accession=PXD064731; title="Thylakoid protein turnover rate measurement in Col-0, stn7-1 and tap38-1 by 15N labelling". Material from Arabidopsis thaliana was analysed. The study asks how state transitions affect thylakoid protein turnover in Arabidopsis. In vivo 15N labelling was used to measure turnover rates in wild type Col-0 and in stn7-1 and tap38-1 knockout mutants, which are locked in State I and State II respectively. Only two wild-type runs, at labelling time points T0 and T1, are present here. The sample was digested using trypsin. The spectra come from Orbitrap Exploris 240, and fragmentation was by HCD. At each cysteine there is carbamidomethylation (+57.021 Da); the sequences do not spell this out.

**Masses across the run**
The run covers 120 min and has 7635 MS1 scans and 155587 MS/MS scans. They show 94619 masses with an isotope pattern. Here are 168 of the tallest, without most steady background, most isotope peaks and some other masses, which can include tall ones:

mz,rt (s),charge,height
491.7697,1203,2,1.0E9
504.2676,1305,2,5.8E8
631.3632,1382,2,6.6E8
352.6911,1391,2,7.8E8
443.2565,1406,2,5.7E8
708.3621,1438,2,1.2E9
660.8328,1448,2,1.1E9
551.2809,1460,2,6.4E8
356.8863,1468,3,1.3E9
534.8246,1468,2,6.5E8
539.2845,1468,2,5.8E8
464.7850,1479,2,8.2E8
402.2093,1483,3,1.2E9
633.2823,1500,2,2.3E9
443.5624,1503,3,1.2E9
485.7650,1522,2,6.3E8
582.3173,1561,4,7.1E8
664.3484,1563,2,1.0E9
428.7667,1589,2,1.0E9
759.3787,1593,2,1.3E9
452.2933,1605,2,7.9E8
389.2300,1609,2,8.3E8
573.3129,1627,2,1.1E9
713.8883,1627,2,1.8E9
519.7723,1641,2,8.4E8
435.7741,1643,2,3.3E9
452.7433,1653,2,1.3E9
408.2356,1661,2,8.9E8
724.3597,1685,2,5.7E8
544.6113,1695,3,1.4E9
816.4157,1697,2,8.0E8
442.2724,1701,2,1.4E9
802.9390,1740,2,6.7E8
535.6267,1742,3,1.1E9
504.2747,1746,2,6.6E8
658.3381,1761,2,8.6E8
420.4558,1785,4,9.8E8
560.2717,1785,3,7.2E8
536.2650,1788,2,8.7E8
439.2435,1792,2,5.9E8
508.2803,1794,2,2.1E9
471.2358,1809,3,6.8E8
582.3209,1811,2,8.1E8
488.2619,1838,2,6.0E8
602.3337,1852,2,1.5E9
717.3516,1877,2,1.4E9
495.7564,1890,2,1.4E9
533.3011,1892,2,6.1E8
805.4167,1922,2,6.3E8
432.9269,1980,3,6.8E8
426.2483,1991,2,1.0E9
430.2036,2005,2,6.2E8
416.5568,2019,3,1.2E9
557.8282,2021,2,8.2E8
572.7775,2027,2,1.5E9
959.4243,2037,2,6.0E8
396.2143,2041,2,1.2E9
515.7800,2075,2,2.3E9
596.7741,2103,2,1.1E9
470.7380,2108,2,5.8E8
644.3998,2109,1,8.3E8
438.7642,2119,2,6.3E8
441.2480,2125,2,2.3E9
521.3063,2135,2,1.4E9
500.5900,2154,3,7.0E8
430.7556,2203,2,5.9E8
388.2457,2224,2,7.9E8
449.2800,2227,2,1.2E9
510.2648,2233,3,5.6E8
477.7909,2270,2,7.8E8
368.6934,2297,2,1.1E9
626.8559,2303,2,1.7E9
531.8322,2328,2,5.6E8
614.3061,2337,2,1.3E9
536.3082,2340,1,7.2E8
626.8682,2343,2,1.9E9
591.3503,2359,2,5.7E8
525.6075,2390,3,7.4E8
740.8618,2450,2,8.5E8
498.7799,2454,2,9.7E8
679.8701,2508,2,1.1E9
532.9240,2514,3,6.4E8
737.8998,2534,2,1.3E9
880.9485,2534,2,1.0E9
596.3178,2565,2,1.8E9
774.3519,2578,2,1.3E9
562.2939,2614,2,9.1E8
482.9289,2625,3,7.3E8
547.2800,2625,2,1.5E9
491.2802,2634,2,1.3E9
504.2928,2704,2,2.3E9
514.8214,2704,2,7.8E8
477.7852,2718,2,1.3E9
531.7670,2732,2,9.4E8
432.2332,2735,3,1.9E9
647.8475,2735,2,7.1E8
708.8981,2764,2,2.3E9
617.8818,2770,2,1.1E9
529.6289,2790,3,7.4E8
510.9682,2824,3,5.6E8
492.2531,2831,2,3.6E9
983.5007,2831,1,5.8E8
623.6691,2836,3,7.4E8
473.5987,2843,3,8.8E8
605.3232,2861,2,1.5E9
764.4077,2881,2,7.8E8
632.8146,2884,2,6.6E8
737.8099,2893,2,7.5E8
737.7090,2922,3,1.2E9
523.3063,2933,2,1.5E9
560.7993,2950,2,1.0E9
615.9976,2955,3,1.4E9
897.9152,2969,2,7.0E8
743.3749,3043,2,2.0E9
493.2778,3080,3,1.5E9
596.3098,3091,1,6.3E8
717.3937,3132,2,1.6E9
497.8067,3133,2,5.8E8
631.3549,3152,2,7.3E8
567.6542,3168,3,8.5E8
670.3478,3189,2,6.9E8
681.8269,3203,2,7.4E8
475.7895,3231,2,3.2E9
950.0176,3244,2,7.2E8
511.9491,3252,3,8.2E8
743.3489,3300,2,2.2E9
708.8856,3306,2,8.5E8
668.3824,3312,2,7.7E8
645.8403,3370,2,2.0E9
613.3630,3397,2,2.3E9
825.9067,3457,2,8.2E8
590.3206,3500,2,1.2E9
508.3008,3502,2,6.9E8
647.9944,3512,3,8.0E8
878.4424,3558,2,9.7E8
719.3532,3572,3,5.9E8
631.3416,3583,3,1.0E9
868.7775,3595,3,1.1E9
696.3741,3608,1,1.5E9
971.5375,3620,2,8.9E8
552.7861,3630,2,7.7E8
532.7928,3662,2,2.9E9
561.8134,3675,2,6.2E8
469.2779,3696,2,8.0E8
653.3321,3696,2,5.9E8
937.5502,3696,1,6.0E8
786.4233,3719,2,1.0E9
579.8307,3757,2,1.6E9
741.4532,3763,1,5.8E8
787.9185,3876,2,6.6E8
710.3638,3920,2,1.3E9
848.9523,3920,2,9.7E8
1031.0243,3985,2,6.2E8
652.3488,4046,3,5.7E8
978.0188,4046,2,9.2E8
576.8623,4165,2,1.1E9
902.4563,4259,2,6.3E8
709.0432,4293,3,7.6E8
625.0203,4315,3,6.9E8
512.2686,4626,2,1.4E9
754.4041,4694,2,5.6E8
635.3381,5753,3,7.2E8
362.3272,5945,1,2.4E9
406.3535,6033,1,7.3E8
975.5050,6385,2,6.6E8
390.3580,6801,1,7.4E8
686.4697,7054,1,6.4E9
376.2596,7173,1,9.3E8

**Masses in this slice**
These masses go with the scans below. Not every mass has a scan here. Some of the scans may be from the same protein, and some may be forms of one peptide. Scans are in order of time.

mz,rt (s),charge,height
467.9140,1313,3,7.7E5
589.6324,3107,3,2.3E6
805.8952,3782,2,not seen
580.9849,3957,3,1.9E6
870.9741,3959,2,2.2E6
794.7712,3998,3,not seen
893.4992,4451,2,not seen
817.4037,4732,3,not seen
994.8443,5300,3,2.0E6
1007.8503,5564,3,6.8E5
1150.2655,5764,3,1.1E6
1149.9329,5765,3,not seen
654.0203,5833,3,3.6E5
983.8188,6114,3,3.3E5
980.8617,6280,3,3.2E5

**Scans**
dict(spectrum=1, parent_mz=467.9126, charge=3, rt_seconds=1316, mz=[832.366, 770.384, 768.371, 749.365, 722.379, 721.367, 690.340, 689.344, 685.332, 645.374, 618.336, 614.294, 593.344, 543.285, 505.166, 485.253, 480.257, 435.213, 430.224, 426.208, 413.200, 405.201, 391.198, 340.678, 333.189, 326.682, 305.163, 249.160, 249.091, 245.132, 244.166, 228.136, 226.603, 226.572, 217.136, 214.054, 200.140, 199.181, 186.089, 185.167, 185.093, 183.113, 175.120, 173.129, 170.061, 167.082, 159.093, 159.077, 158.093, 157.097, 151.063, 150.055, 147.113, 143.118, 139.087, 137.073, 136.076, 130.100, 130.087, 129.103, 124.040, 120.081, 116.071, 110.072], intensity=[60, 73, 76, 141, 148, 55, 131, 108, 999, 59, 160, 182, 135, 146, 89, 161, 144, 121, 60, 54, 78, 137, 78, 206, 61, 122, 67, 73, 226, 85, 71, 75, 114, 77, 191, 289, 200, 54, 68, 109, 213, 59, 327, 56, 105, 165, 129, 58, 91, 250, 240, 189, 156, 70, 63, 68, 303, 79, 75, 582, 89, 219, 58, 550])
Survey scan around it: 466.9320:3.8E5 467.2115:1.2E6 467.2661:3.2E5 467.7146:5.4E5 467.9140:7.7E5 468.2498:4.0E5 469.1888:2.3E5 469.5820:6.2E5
Annotated peaks: [(175.12, "y1"), (333.19, "y3"), (480.26, "y4"), (593.34, "y5"), (722.38, "y6"), (430.22, "y7(2+)"), (543.29, "b5"), (340.68, "b6(2+)"), (405.20, "b7(2+)"), (158.09, "y1-NH3"), (426.21, "b4-H2O"), (110.07, "immonium H"), (120.08, "immonium F")]
Match: GRETVHELFGTR
Reliability: 0.99
From: Solanesyl diphosphate synthase 2, chloroplastic (SPS2, Q76FS5)

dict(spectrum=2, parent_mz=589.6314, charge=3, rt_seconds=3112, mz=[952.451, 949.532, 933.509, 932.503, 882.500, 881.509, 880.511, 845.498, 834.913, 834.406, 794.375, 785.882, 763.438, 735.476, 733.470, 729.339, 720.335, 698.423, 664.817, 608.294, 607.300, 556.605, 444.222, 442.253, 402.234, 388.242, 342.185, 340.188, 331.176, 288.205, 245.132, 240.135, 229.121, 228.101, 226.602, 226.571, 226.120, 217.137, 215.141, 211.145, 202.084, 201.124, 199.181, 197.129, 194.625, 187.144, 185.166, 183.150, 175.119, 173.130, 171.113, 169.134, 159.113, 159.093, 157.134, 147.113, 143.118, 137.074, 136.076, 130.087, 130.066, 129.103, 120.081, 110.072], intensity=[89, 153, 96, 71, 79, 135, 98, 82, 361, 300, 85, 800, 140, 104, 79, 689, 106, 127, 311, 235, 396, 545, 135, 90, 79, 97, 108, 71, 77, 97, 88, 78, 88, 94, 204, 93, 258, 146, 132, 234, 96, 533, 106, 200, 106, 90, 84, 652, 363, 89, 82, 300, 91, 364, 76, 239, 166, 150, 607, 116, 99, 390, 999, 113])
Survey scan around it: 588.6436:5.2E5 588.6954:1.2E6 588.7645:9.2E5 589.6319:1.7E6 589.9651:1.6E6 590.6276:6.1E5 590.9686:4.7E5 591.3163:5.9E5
Annotated peaks: [(175.12, "y1"), (388.24, "y3"), (194.63, "y3(2+)"), (331.18, "y6(2+)"), (607.30, "y10(2+)"), (664.82, "y11(2+)"), (729.34, "y12(2+)"), (785.88, "y13(2+)"), (834.41, "y14(2+)"), (556.61, "y14(3+)"), (197.13, "b2"), (720.34, "y12-H2O(2+)"), (169.13, "a2"), (183.15, "internal PL-CO"), (211.15, "internal PL"), (340.19, "internal PLE"), (120.08, "immonium F"), (136.08, "immonium Y"), (834.91, "y14(2+) 13C")]
Match: VPLEDYLFEASDGRR
Reliability: 0.99
From: Dolichyl-diphosphooligosaccharide--protein glycosyltransferase subunit 1B (OST1B, Q9ZUA0)

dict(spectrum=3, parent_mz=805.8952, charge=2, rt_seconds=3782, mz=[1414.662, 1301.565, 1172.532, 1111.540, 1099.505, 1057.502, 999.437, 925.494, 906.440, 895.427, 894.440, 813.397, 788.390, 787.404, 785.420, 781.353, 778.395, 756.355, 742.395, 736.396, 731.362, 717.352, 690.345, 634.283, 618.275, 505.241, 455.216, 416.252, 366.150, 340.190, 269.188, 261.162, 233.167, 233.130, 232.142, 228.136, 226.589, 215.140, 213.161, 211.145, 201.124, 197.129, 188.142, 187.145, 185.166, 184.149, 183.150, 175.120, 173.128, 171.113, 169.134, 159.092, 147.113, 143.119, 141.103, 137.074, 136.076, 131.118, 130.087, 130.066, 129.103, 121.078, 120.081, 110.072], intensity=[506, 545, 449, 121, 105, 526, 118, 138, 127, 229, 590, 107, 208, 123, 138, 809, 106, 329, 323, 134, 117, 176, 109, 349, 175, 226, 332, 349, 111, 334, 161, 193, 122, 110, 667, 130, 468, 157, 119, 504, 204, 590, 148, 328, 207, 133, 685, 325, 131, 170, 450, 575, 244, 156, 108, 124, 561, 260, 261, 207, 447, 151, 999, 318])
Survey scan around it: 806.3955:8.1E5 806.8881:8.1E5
Against scan 2, this peptide measures about 156.10 Da lighter. Recurring here: that scan's b2 and y1. Shifted by that mass, divided by the ion's charge: that scan's y3 to 232.14 (y2 here), y14(2+) to 756.36 (y13(2+) here).
Annotated peaks: [(175.12, "y1"), (232.14, "y2"), (505.24, "y5"), (634.28, "y6"), (781.35, "y7"), (894.44, "y8"), (1057.50, "y9"), (1172.53, "y10"), (1301.57, "y11"), (1414.66, "y12"), (756.36, "y13(2+)"), (197.13, "b2"), (717.35, "b6"), (169.13, "a2"), (183.15, "internal PL-CO"), (211.15, "internal PL"), (233.17, "internal LF-CO"), (261.16, "internal LF"), (340.19, "internal PLE"), (455.22, "internal PLED"), (731.36, "internal PLEDYL"), (120.08, "immonium F"), (136.08, "immonium Y")]
Match: VPLEDYLFEASDGR
Reliability: 0.99
From: Dolichyl-diphosphooligosaccharide--protein glycosyltransferase subunit 1B (OST1B, Q9ZUA0)

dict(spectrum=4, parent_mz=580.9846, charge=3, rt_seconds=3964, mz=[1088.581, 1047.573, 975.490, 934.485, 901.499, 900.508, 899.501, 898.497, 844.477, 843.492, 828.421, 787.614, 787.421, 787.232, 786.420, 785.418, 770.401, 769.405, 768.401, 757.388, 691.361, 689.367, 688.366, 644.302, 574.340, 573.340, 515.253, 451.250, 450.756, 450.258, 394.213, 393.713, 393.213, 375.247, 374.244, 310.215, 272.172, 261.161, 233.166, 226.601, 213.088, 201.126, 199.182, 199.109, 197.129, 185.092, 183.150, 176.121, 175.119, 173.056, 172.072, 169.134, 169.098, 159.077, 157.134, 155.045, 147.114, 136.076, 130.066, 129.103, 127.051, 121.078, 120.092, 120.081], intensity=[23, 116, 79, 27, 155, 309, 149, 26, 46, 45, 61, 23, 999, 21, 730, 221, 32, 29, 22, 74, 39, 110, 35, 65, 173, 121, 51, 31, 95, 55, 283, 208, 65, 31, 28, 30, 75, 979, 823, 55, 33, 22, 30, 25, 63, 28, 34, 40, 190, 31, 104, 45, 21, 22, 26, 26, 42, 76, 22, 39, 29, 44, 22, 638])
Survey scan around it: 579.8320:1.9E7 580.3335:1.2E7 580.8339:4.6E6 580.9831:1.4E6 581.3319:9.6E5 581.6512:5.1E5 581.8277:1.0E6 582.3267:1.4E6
Annotated peaks: [(175.12, "y1"), (272.17, "y2"), (515.25, "y4"), (644.30, "y5"), (757.39, "y6"), (828.42, "y7"), (975.49, "y8"), (1088.58, "y9"), (172.07, "b2"), (155.05, "b2-NH3"), (120.08, "immonium F"), (176.12, "y1 13C")]
Match: GNITAPVIFALENEPR
Reliability: 0.99
From: Solanesyl diphosphate synthase 2, chloroplastic (SPS2, Q76FS5)
Looks chimeric with: IFLPDGLLDR, charge 2, m/z 579.83; its peaks: b2 261.16, b3 374.24, y5 573.34, y6 688.37, y7 785.42, y8 898.50

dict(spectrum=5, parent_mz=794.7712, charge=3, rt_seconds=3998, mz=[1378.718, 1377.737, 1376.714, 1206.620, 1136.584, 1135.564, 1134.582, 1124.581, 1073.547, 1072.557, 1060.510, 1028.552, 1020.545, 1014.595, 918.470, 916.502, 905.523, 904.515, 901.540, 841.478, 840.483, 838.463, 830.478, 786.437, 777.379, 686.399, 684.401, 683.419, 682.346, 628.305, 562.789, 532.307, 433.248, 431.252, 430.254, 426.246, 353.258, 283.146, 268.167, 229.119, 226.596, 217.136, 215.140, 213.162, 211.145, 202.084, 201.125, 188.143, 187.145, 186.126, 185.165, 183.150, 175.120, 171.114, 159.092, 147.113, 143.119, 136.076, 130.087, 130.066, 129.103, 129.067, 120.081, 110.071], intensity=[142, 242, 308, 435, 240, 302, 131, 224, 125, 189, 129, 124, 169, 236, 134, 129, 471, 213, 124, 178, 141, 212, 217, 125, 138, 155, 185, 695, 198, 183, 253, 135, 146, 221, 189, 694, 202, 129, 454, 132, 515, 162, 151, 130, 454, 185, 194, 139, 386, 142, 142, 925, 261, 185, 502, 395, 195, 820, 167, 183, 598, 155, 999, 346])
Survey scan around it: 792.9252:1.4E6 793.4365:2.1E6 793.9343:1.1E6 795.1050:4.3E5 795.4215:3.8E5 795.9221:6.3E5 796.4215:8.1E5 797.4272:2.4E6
Annotated peaks: [(147.11, "y1"), (683.42, "y6"), (830.48, "y7"), (1014.60, "y9"), (1020.55, "y19(2+)"), (229.12, "b2"), (562.79, "b11(2+)"), (628.31, "b12(2+)"), (129.10, "y1-H2O"), (130.09, "y1-NH3"), (201.13, "a2"), (120.08, "immonium F")]
Match: VENIGKDPAAEMLLAFPPTQIK
Reliability: 0.90
From: Dolichyl-diphosphooligosaccharide--protein glycosyltransferase subunit 1B (OST1B, Q9ZUA0)

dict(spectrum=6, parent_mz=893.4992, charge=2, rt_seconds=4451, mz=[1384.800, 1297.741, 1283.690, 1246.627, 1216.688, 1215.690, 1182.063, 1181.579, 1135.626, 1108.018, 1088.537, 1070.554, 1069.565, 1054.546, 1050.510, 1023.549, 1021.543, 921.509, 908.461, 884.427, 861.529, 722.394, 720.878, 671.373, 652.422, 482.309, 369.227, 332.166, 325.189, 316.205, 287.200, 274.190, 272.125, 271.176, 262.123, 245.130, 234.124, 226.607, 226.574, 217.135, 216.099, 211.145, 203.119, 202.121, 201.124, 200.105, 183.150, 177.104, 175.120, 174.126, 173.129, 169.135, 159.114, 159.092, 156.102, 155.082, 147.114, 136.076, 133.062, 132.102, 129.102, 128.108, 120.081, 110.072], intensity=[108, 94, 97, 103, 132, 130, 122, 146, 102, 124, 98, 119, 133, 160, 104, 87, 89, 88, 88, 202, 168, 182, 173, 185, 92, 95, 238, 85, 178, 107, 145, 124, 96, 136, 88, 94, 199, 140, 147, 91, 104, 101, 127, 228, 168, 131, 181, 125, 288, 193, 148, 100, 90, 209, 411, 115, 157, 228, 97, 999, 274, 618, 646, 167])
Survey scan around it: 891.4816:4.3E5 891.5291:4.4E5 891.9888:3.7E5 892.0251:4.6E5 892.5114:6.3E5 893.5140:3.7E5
Annotated peaks: [(175.12, "y1"), (369.23, "y3"), (482.31, "y4"), (652.42, "y6"), (1384.80, "y13"), (159.11, "a2"), (120.08, "immonium F")]
Match: SVSGASSFNALLAVLPPR
Reliability: 0.90
From: Dolichyl-diphosphooligosaccharide--protein glycosyltransferase subunit 1B (OST1B, Q9ZUA0)

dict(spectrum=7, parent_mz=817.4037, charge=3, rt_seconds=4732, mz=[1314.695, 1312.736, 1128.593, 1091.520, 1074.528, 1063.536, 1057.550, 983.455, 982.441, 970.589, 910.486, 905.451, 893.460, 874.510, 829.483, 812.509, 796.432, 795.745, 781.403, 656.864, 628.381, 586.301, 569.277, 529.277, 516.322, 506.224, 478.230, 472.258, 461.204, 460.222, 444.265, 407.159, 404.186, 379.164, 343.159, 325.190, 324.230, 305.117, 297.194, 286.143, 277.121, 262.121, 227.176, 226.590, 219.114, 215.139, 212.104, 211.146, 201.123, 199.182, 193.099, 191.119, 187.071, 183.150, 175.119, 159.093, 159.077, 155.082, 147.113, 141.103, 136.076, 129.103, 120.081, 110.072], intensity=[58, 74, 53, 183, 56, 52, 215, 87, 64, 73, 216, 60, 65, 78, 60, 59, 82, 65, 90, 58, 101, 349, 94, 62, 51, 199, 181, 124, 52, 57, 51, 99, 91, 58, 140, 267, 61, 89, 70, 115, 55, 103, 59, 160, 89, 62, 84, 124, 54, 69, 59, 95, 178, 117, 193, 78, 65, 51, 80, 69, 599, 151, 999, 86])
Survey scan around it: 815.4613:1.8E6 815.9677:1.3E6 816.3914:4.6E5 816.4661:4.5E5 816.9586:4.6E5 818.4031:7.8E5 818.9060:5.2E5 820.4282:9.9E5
Annotated peaks: [(175.12, "y1"), (516.32, "y4"), (829.48, "y7"), (1312.74, "y12"), (656.86, "y12(2+)"), (215.14, "a2"), (120.08, "immonium F")]
Match: EIIESEFCEPGSLEEAIEIVR via the M+1 peak
Reliability: 0.45
From: Solanesyl diphosphate synthase 2, chloroplastic (SPS2, Q76FS5), if the peptide is right

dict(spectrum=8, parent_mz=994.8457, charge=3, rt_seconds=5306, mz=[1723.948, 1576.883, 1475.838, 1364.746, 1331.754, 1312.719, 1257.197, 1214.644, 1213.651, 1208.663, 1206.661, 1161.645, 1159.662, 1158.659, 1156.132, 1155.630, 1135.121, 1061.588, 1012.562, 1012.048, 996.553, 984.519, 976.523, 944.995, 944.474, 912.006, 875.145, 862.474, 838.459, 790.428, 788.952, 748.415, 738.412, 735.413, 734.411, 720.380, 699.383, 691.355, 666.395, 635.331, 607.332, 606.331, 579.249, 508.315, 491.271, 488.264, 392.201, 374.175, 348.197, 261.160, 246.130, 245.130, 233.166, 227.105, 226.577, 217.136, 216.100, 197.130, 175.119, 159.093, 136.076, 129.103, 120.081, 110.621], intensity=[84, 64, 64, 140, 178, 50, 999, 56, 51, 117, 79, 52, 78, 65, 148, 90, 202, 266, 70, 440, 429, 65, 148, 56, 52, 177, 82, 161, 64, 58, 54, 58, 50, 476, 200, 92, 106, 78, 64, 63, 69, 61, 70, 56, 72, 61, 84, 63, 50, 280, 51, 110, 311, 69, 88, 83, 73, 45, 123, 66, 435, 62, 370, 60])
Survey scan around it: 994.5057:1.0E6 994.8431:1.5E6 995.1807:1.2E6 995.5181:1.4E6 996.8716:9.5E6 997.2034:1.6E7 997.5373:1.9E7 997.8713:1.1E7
Annotated peaks: [(175.12, "y1"), (1061.59, "y9"), (1158.66, "y10"), (944.47, "y16(2+)"), (1155.63, "y20(2+)"), (1214.64, "b11-H2O"), (120.08, "immonium F"), (136.08, "immonium Y"), (1156.13, "y20(2+) 13C"), (1159.66, "y10 13C")]
Match: ASYSYTPVIIHFENN[+0.9840]SPFAVVEELVR
Reliability: 0.20
Other possibilities: ASYSYTPVIIHFEN[+0.9840]NSPFAVVEELVR (0.15)
The peaks do not settle the modification site.
From: Dolichyl-diphosphooligosaccharide--protein glycosyltransferase subunit 1B (OST1B, Q9ZUA0), if the peptide is right

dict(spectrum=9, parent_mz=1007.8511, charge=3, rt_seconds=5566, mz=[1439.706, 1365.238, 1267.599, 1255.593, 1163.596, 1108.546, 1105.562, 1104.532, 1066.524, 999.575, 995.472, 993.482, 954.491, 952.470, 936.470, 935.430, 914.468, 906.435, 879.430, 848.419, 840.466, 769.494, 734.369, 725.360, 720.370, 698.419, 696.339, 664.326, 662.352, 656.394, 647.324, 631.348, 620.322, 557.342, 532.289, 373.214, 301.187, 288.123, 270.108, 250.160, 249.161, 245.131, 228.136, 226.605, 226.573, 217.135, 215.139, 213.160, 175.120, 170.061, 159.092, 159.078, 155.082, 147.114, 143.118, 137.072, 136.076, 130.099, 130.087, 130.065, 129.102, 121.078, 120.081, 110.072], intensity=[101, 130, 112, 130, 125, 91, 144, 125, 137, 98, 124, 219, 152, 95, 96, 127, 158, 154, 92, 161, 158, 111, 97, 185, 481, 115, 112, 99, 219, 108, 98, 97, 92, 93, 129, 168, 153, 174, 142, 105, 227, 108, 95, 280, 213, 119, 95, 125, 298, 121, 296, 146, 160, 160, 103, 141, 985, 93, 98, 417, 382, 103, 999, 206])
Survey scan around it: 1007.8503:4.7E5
Annotated peaks: no assignments
Match: no confident match

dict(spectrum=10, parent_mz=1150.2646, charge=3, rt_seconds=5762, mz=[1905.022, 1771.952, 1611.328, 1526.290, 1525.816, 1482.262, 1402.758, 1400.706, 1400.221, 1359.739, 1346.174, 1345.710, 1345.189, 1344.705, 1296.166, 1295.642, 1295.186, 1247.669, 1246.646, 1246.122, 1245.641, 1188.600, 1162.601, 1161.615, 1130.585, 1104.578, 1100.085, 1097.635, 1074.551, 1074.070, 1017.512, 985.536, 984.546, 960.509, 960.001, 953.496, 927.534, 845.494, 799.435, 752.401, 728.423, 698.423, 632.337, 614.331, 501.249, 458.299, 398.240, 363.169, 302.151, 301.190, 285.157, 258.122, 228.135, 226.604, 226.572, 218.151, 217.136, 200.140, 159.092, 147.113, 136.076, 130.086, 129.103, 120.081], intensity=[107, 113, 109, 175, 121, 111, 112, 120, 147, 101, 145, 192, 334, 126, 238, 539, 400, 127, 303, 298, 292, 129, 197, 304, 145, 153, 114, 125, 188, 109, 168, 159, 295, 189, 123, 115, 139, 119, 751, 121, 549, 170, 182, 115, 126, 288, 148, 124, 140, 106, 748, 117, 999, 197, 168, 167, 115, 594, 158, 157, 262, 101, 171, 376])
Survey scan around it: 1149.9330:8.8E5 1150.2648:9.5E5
Annotated peaks: [(147.11, "y1"), (218.15, "y2"), (799.44, "y8"), (927.53, "y9"), (984.55, "y10"), (1097.64, "y11"), (1771.95, "y17"), (960.00, "y18(2+)"), (1017.51, "y19(2+)"), (1074.07, "y20(2+)"), (1130.59, "y21(2+)"), (1245.64, "y23(2+)"), (1344.71, "y25(2+)"), (1482.26, "y27(2+)"), (228.14, "b2"), (285.16, "b3"), (398.24, "b4"), (632.34, "b6"), (1188.60, "b11"), (129.10, "y1-H2O"), (130.09, "y1-NH3"), (1525.82, "y15-NH3"), (614.33, "b6-H2O"), (1400.22, "b26-H2O(2+)"), (1400.71, "b26-NH3(2+)"), (200.14, "a2"), (363.17, "internal SFQ"), (120.08, "immonium F"), (960.51, "y18(2+) 13C")]
Match: NLGLSFQVVDDILDFTQSTEQLGKPAANDLAK via the M+1 peak
Reliability: 0.85
Other possibilities: NLGLSFQVVDDILDFTQSTEQ[+0.9840]LGKPAANDLAK (0.05)
The 1 Da shift has two readings: isotope or deamidation.
From: Solanesyl diphosphate synthase 2, chloroplastic (SPS2, Q76FS5)

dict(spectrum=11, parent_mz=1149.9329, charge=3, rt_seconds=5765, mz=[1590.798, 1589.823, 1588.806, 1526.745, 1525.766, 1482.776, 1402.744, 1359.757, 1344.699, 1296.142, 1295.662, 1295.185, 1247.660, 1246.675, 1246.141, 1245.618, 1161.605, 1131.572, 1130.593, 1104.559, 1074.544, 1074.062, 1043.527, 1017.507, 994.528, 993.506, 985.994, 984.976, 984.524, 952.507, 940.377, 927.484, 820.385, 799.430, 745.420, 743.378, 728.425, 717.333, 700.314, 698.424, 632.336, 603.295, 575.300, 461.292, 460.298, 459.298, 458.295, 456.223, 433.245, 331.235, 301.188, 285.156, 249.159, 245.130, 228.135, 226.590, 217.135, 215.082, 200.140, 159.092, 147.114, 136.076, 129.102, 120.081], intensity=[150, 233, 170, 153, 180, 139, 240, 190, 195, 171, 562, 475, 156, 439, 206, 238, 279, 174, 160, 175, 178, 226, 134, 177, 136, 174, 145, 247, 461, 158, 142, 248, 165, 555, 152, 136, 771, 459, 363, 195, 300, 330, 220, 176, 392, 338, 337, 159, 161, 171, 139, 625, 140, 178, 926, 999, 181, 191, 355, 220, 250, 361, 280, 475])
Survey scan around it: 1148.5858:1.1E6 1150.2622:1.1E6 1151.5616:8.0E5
Annotated peaks: [(147.11, "y1"), (331.24, "y3"), (799.43, "y8"), (1017.51, "y19(2+)"), (1074.06, "y20(2+)"), (1130.59, "y21(2+)"), (1245.62, "y23(2+)"), (1344.70, "y25(2+)"), (1525.77, "y28(2+)"), (228.14, "b2"), (285.16, "b3"), (632.34, "b6"), (129.10, "y1-H2O"), (743.38, "b7-NH3"), (200.14, "a2"), (120.08, "immonium F")]
Match: NLGLSFQVVDDILDFTQSTEQLGKPAANDLAK
Reliability: 0.90
From: Solanesyl diphosphate synthase 2, chloroplastic (SPS2, Q76FS5)

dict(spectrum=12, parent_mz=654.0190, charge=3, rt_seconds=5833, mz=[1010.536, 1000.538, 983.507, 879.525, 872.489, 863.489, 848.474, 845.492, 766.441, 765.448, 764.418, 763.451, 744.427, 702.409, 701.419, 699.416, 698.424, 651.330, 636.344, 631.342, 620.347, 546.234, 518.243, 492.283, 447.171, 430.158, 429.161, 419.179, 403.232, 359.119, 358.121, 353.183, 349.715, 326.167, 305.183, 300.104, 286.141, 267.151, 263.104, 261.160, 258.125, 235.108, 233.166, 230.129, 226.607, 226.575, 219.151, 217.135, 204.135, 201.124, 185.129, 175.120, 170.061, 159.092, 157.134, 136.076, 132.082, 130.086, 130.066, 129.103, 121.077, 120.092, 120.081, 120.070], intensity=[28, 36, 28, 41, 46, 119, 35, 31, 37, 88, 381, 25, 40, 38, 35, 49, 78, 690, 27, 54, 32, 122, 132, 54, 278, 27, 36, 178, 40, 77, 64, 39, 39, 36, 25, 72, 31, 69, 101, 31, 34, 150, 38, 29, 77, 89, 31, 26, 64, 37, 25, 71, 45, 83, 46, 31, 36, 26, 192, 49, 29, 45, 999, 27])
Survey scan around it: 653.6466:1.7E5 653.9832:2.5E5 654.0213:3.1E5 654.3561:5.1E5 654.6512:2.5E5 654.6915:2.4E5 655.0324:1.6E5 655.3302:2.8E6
Annotated peaks: [(204.14, "y2"), (403.23, "y4"), (631.34, "y6"), (744.43, "y7"), (872.49, "y8"), (1000.54, "y9"), (263.10, "b2"), (129.10, "y1-H2O"), (130.09, "y1-NH3"), (983.51, "y9-NH3"), (235.11, "a2"), (286.14, "internal LGD"), (120.08, "immonium F")]
Match: DFVSLGDLLQQIDIAQGK
Reliability: 0.90
From: Fibrillin-5, chloroplastic (FBN5, Q5M755)

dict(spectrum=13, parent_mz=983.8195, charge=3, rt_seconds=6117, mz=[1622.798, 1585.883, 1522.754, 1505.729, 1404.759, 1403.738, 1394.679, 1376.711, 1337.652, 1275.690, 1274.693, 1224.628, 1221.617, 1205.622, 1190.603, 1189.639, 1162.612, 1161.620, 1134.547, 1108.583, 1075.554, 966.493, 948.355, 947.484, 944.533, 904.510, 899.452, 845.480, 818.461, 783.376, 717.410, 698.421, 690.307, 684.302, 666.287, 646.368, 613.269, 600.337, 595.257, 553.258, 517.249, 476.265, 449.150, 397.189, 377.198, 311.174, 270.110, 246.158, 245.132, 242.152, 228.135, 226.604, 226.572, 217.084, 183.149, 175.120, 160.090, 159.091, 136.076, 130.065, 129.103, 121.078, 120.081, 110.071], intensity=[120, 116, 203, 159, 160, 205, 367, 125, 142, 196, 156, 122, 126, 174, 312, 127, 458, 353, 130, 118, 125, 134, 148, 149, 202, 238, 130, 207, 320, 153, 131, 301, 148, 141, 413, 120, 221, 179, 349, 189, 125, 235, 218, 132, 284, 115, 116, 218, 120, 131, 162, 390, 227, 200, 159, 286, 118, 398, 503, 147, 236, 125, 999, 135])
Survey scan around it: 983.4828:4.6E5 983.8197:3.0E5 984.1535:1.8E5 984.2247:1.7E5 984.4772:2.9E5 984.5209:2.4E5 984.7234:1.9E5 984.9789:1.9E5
Annotated peaks: [(175.12, "y1"), (246.16, "y2"), (377.20, "y3"), (476.27, "y4"), (646.37, "y6"), (717.41, "y7"), (818.46, "y8"), (947.48, "y9"), (1075.55, "y10"), (1190.60, "y11"), (1337.65, "y12"), (1394.68, "y13"), (1522.75, "y14"), (613.27, "b5"), (684.30, "b6"), (783.38, "b7"), (1505.73, "y14-NH3"), (595.26, "b5-H2O"), (666.29, "b6-H2O"), (217.08, "internal SE"), (228.14, "internal VQ"), (242.15, "internal AAV"), (120.08, "immonium F"), (159.09, "immonium W")]
Match: [-17.0265]-QWIDSAVSSEELVQGFDQETAAVVMAR
Reliability: 0.90
From: Protein transport protein SEC23 E (SEC23E, Q9LUG1)

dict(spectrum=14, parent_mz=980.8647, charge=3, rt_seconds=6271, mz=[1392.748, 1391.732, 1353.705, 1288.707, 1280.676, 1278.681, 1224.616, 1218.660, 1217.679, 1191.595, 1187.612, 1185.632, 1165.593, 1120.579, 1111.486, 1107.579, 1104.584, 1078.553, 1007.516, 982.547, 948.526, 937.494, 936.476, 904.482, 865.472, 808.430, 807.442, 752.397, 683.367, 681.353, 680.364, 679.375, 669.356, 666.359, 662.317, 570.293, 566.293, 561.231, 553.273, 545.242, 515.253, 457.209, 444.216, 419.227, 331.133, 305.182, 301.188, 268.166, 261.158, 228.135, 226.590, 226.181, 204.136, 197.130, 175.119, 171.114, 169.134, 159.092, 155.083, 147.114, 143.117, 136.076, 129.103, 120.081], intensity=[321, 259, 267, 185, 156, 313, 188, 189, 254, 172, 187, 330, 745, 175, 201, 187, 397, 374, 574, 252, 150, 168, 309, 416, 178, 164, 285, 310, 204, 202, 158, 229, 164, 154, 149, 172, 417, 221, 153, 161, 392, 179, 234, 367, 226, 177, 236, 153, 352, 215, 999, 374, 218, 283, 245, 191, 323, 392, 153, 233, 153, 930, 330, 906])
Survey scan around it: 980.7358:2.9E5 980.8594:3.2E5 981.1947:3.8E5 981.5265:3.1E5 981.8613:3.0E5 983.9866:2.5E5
Annotated peaks: [(147.11, "y1"), (204.14, "y2"), (261.16, "y3"), (419.23, "y5"), (566.29, "y6"), (679.38, "y7"), (807.44, "y8"), (936.48, "y9"), (1007.52, "y10"), (1078.55, "y11"), (1165.59, "y12"), (1278.68, "y13"), (1391.73, "y14"), (228.14, "b2"), (457.21, "b4"), (570.29, "b5"), (683.37, "b6"), (982.55, "b9"), (1353.71, "b13"), (129.10, "y1-H2O"), (1120.58, "y23-H2O(2+)"), (752.40, "b7-H2O"), (865.47, "b8-H2O"), (169.13, "internal PV-CO"), (197.13, "internal PV"), (120.08, "immonium F"), (1392.75, "y14 13C")]
Match: LNDNLLSIVGAENPVLISAAEQIFSAGGK
Reliability: 0.99
From: Solanesyl diphosphate synthase 2, chloroplastic (SPS2, Q76FS5)

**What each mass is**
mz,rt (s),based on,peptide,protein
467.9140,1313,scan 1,GRETVHELFGTR,SPS2
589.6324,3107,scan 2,VPLEDYLFEASDGRR,OST1B
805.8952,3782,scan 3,VPLEDYLFEASDGR,OST1B
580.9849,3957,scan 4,GNITAPVIFALENEPR,SPS2
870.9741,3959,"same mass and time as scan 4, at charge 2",GNITAPVIFALENEPR,SPS2
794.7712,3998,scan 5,VENIGKDPAAEMLLAFPPTQIK,OST1B
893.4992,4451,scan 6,SVSGASSFNALLAVLPPR,OST1B
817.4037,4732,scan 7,EIIESEFCEPGSLEEAIEIVR via the M+1 peak (only a guess),"SPS2, if the peptide is right"
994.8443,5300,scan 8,ASYSYTPVIIHFENN[+0.9840]SPFAVVEELVR (only a guess),"OST1B, if the peptide is right"
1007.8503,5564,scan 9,unlabelled,-
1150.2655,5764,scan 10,NLGLSFQVVDDILDFTQSTEQLGKPAANDLAK via the M+1 peak,SPS2
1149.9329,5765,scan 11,NLGLSFQVVDDILDFTQSTEQLGKPAANDLAK,SPS2
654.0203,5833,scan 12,DFVSLGDLLQQIDIAQGK,FBN5
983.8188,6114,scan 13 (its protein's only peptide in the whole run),[-17.0265]-QWIDSAVSSEELVQGFDQETAAVVMAR,SEC23E (rests on one peptide)
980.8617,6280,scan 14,LNDNLLSIVGAENPVLISAAEQIFSAGGK,SPS2

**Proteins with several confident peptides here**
- Scans 1, 4, 10, 11 and 14: 4 peptides of Solanesyl diphosphate synthase 2, chloroplastic (SPS2, Q76FS5). These scans cover residues 109-137, 193-204 and 300-347 of its 417 residues. Scan 7 may belong here too.
- Scans 2, 3, 5 and 6: 4 peptides of Dolichyl-diphosphooligosaccharide--protein glycosyltransferase subunit 1B (OST1B, Q9ZUA0). These scans cover residues 51-72, 269-286 and 335-349 of its 464 residues. Scan 8 may belong here too.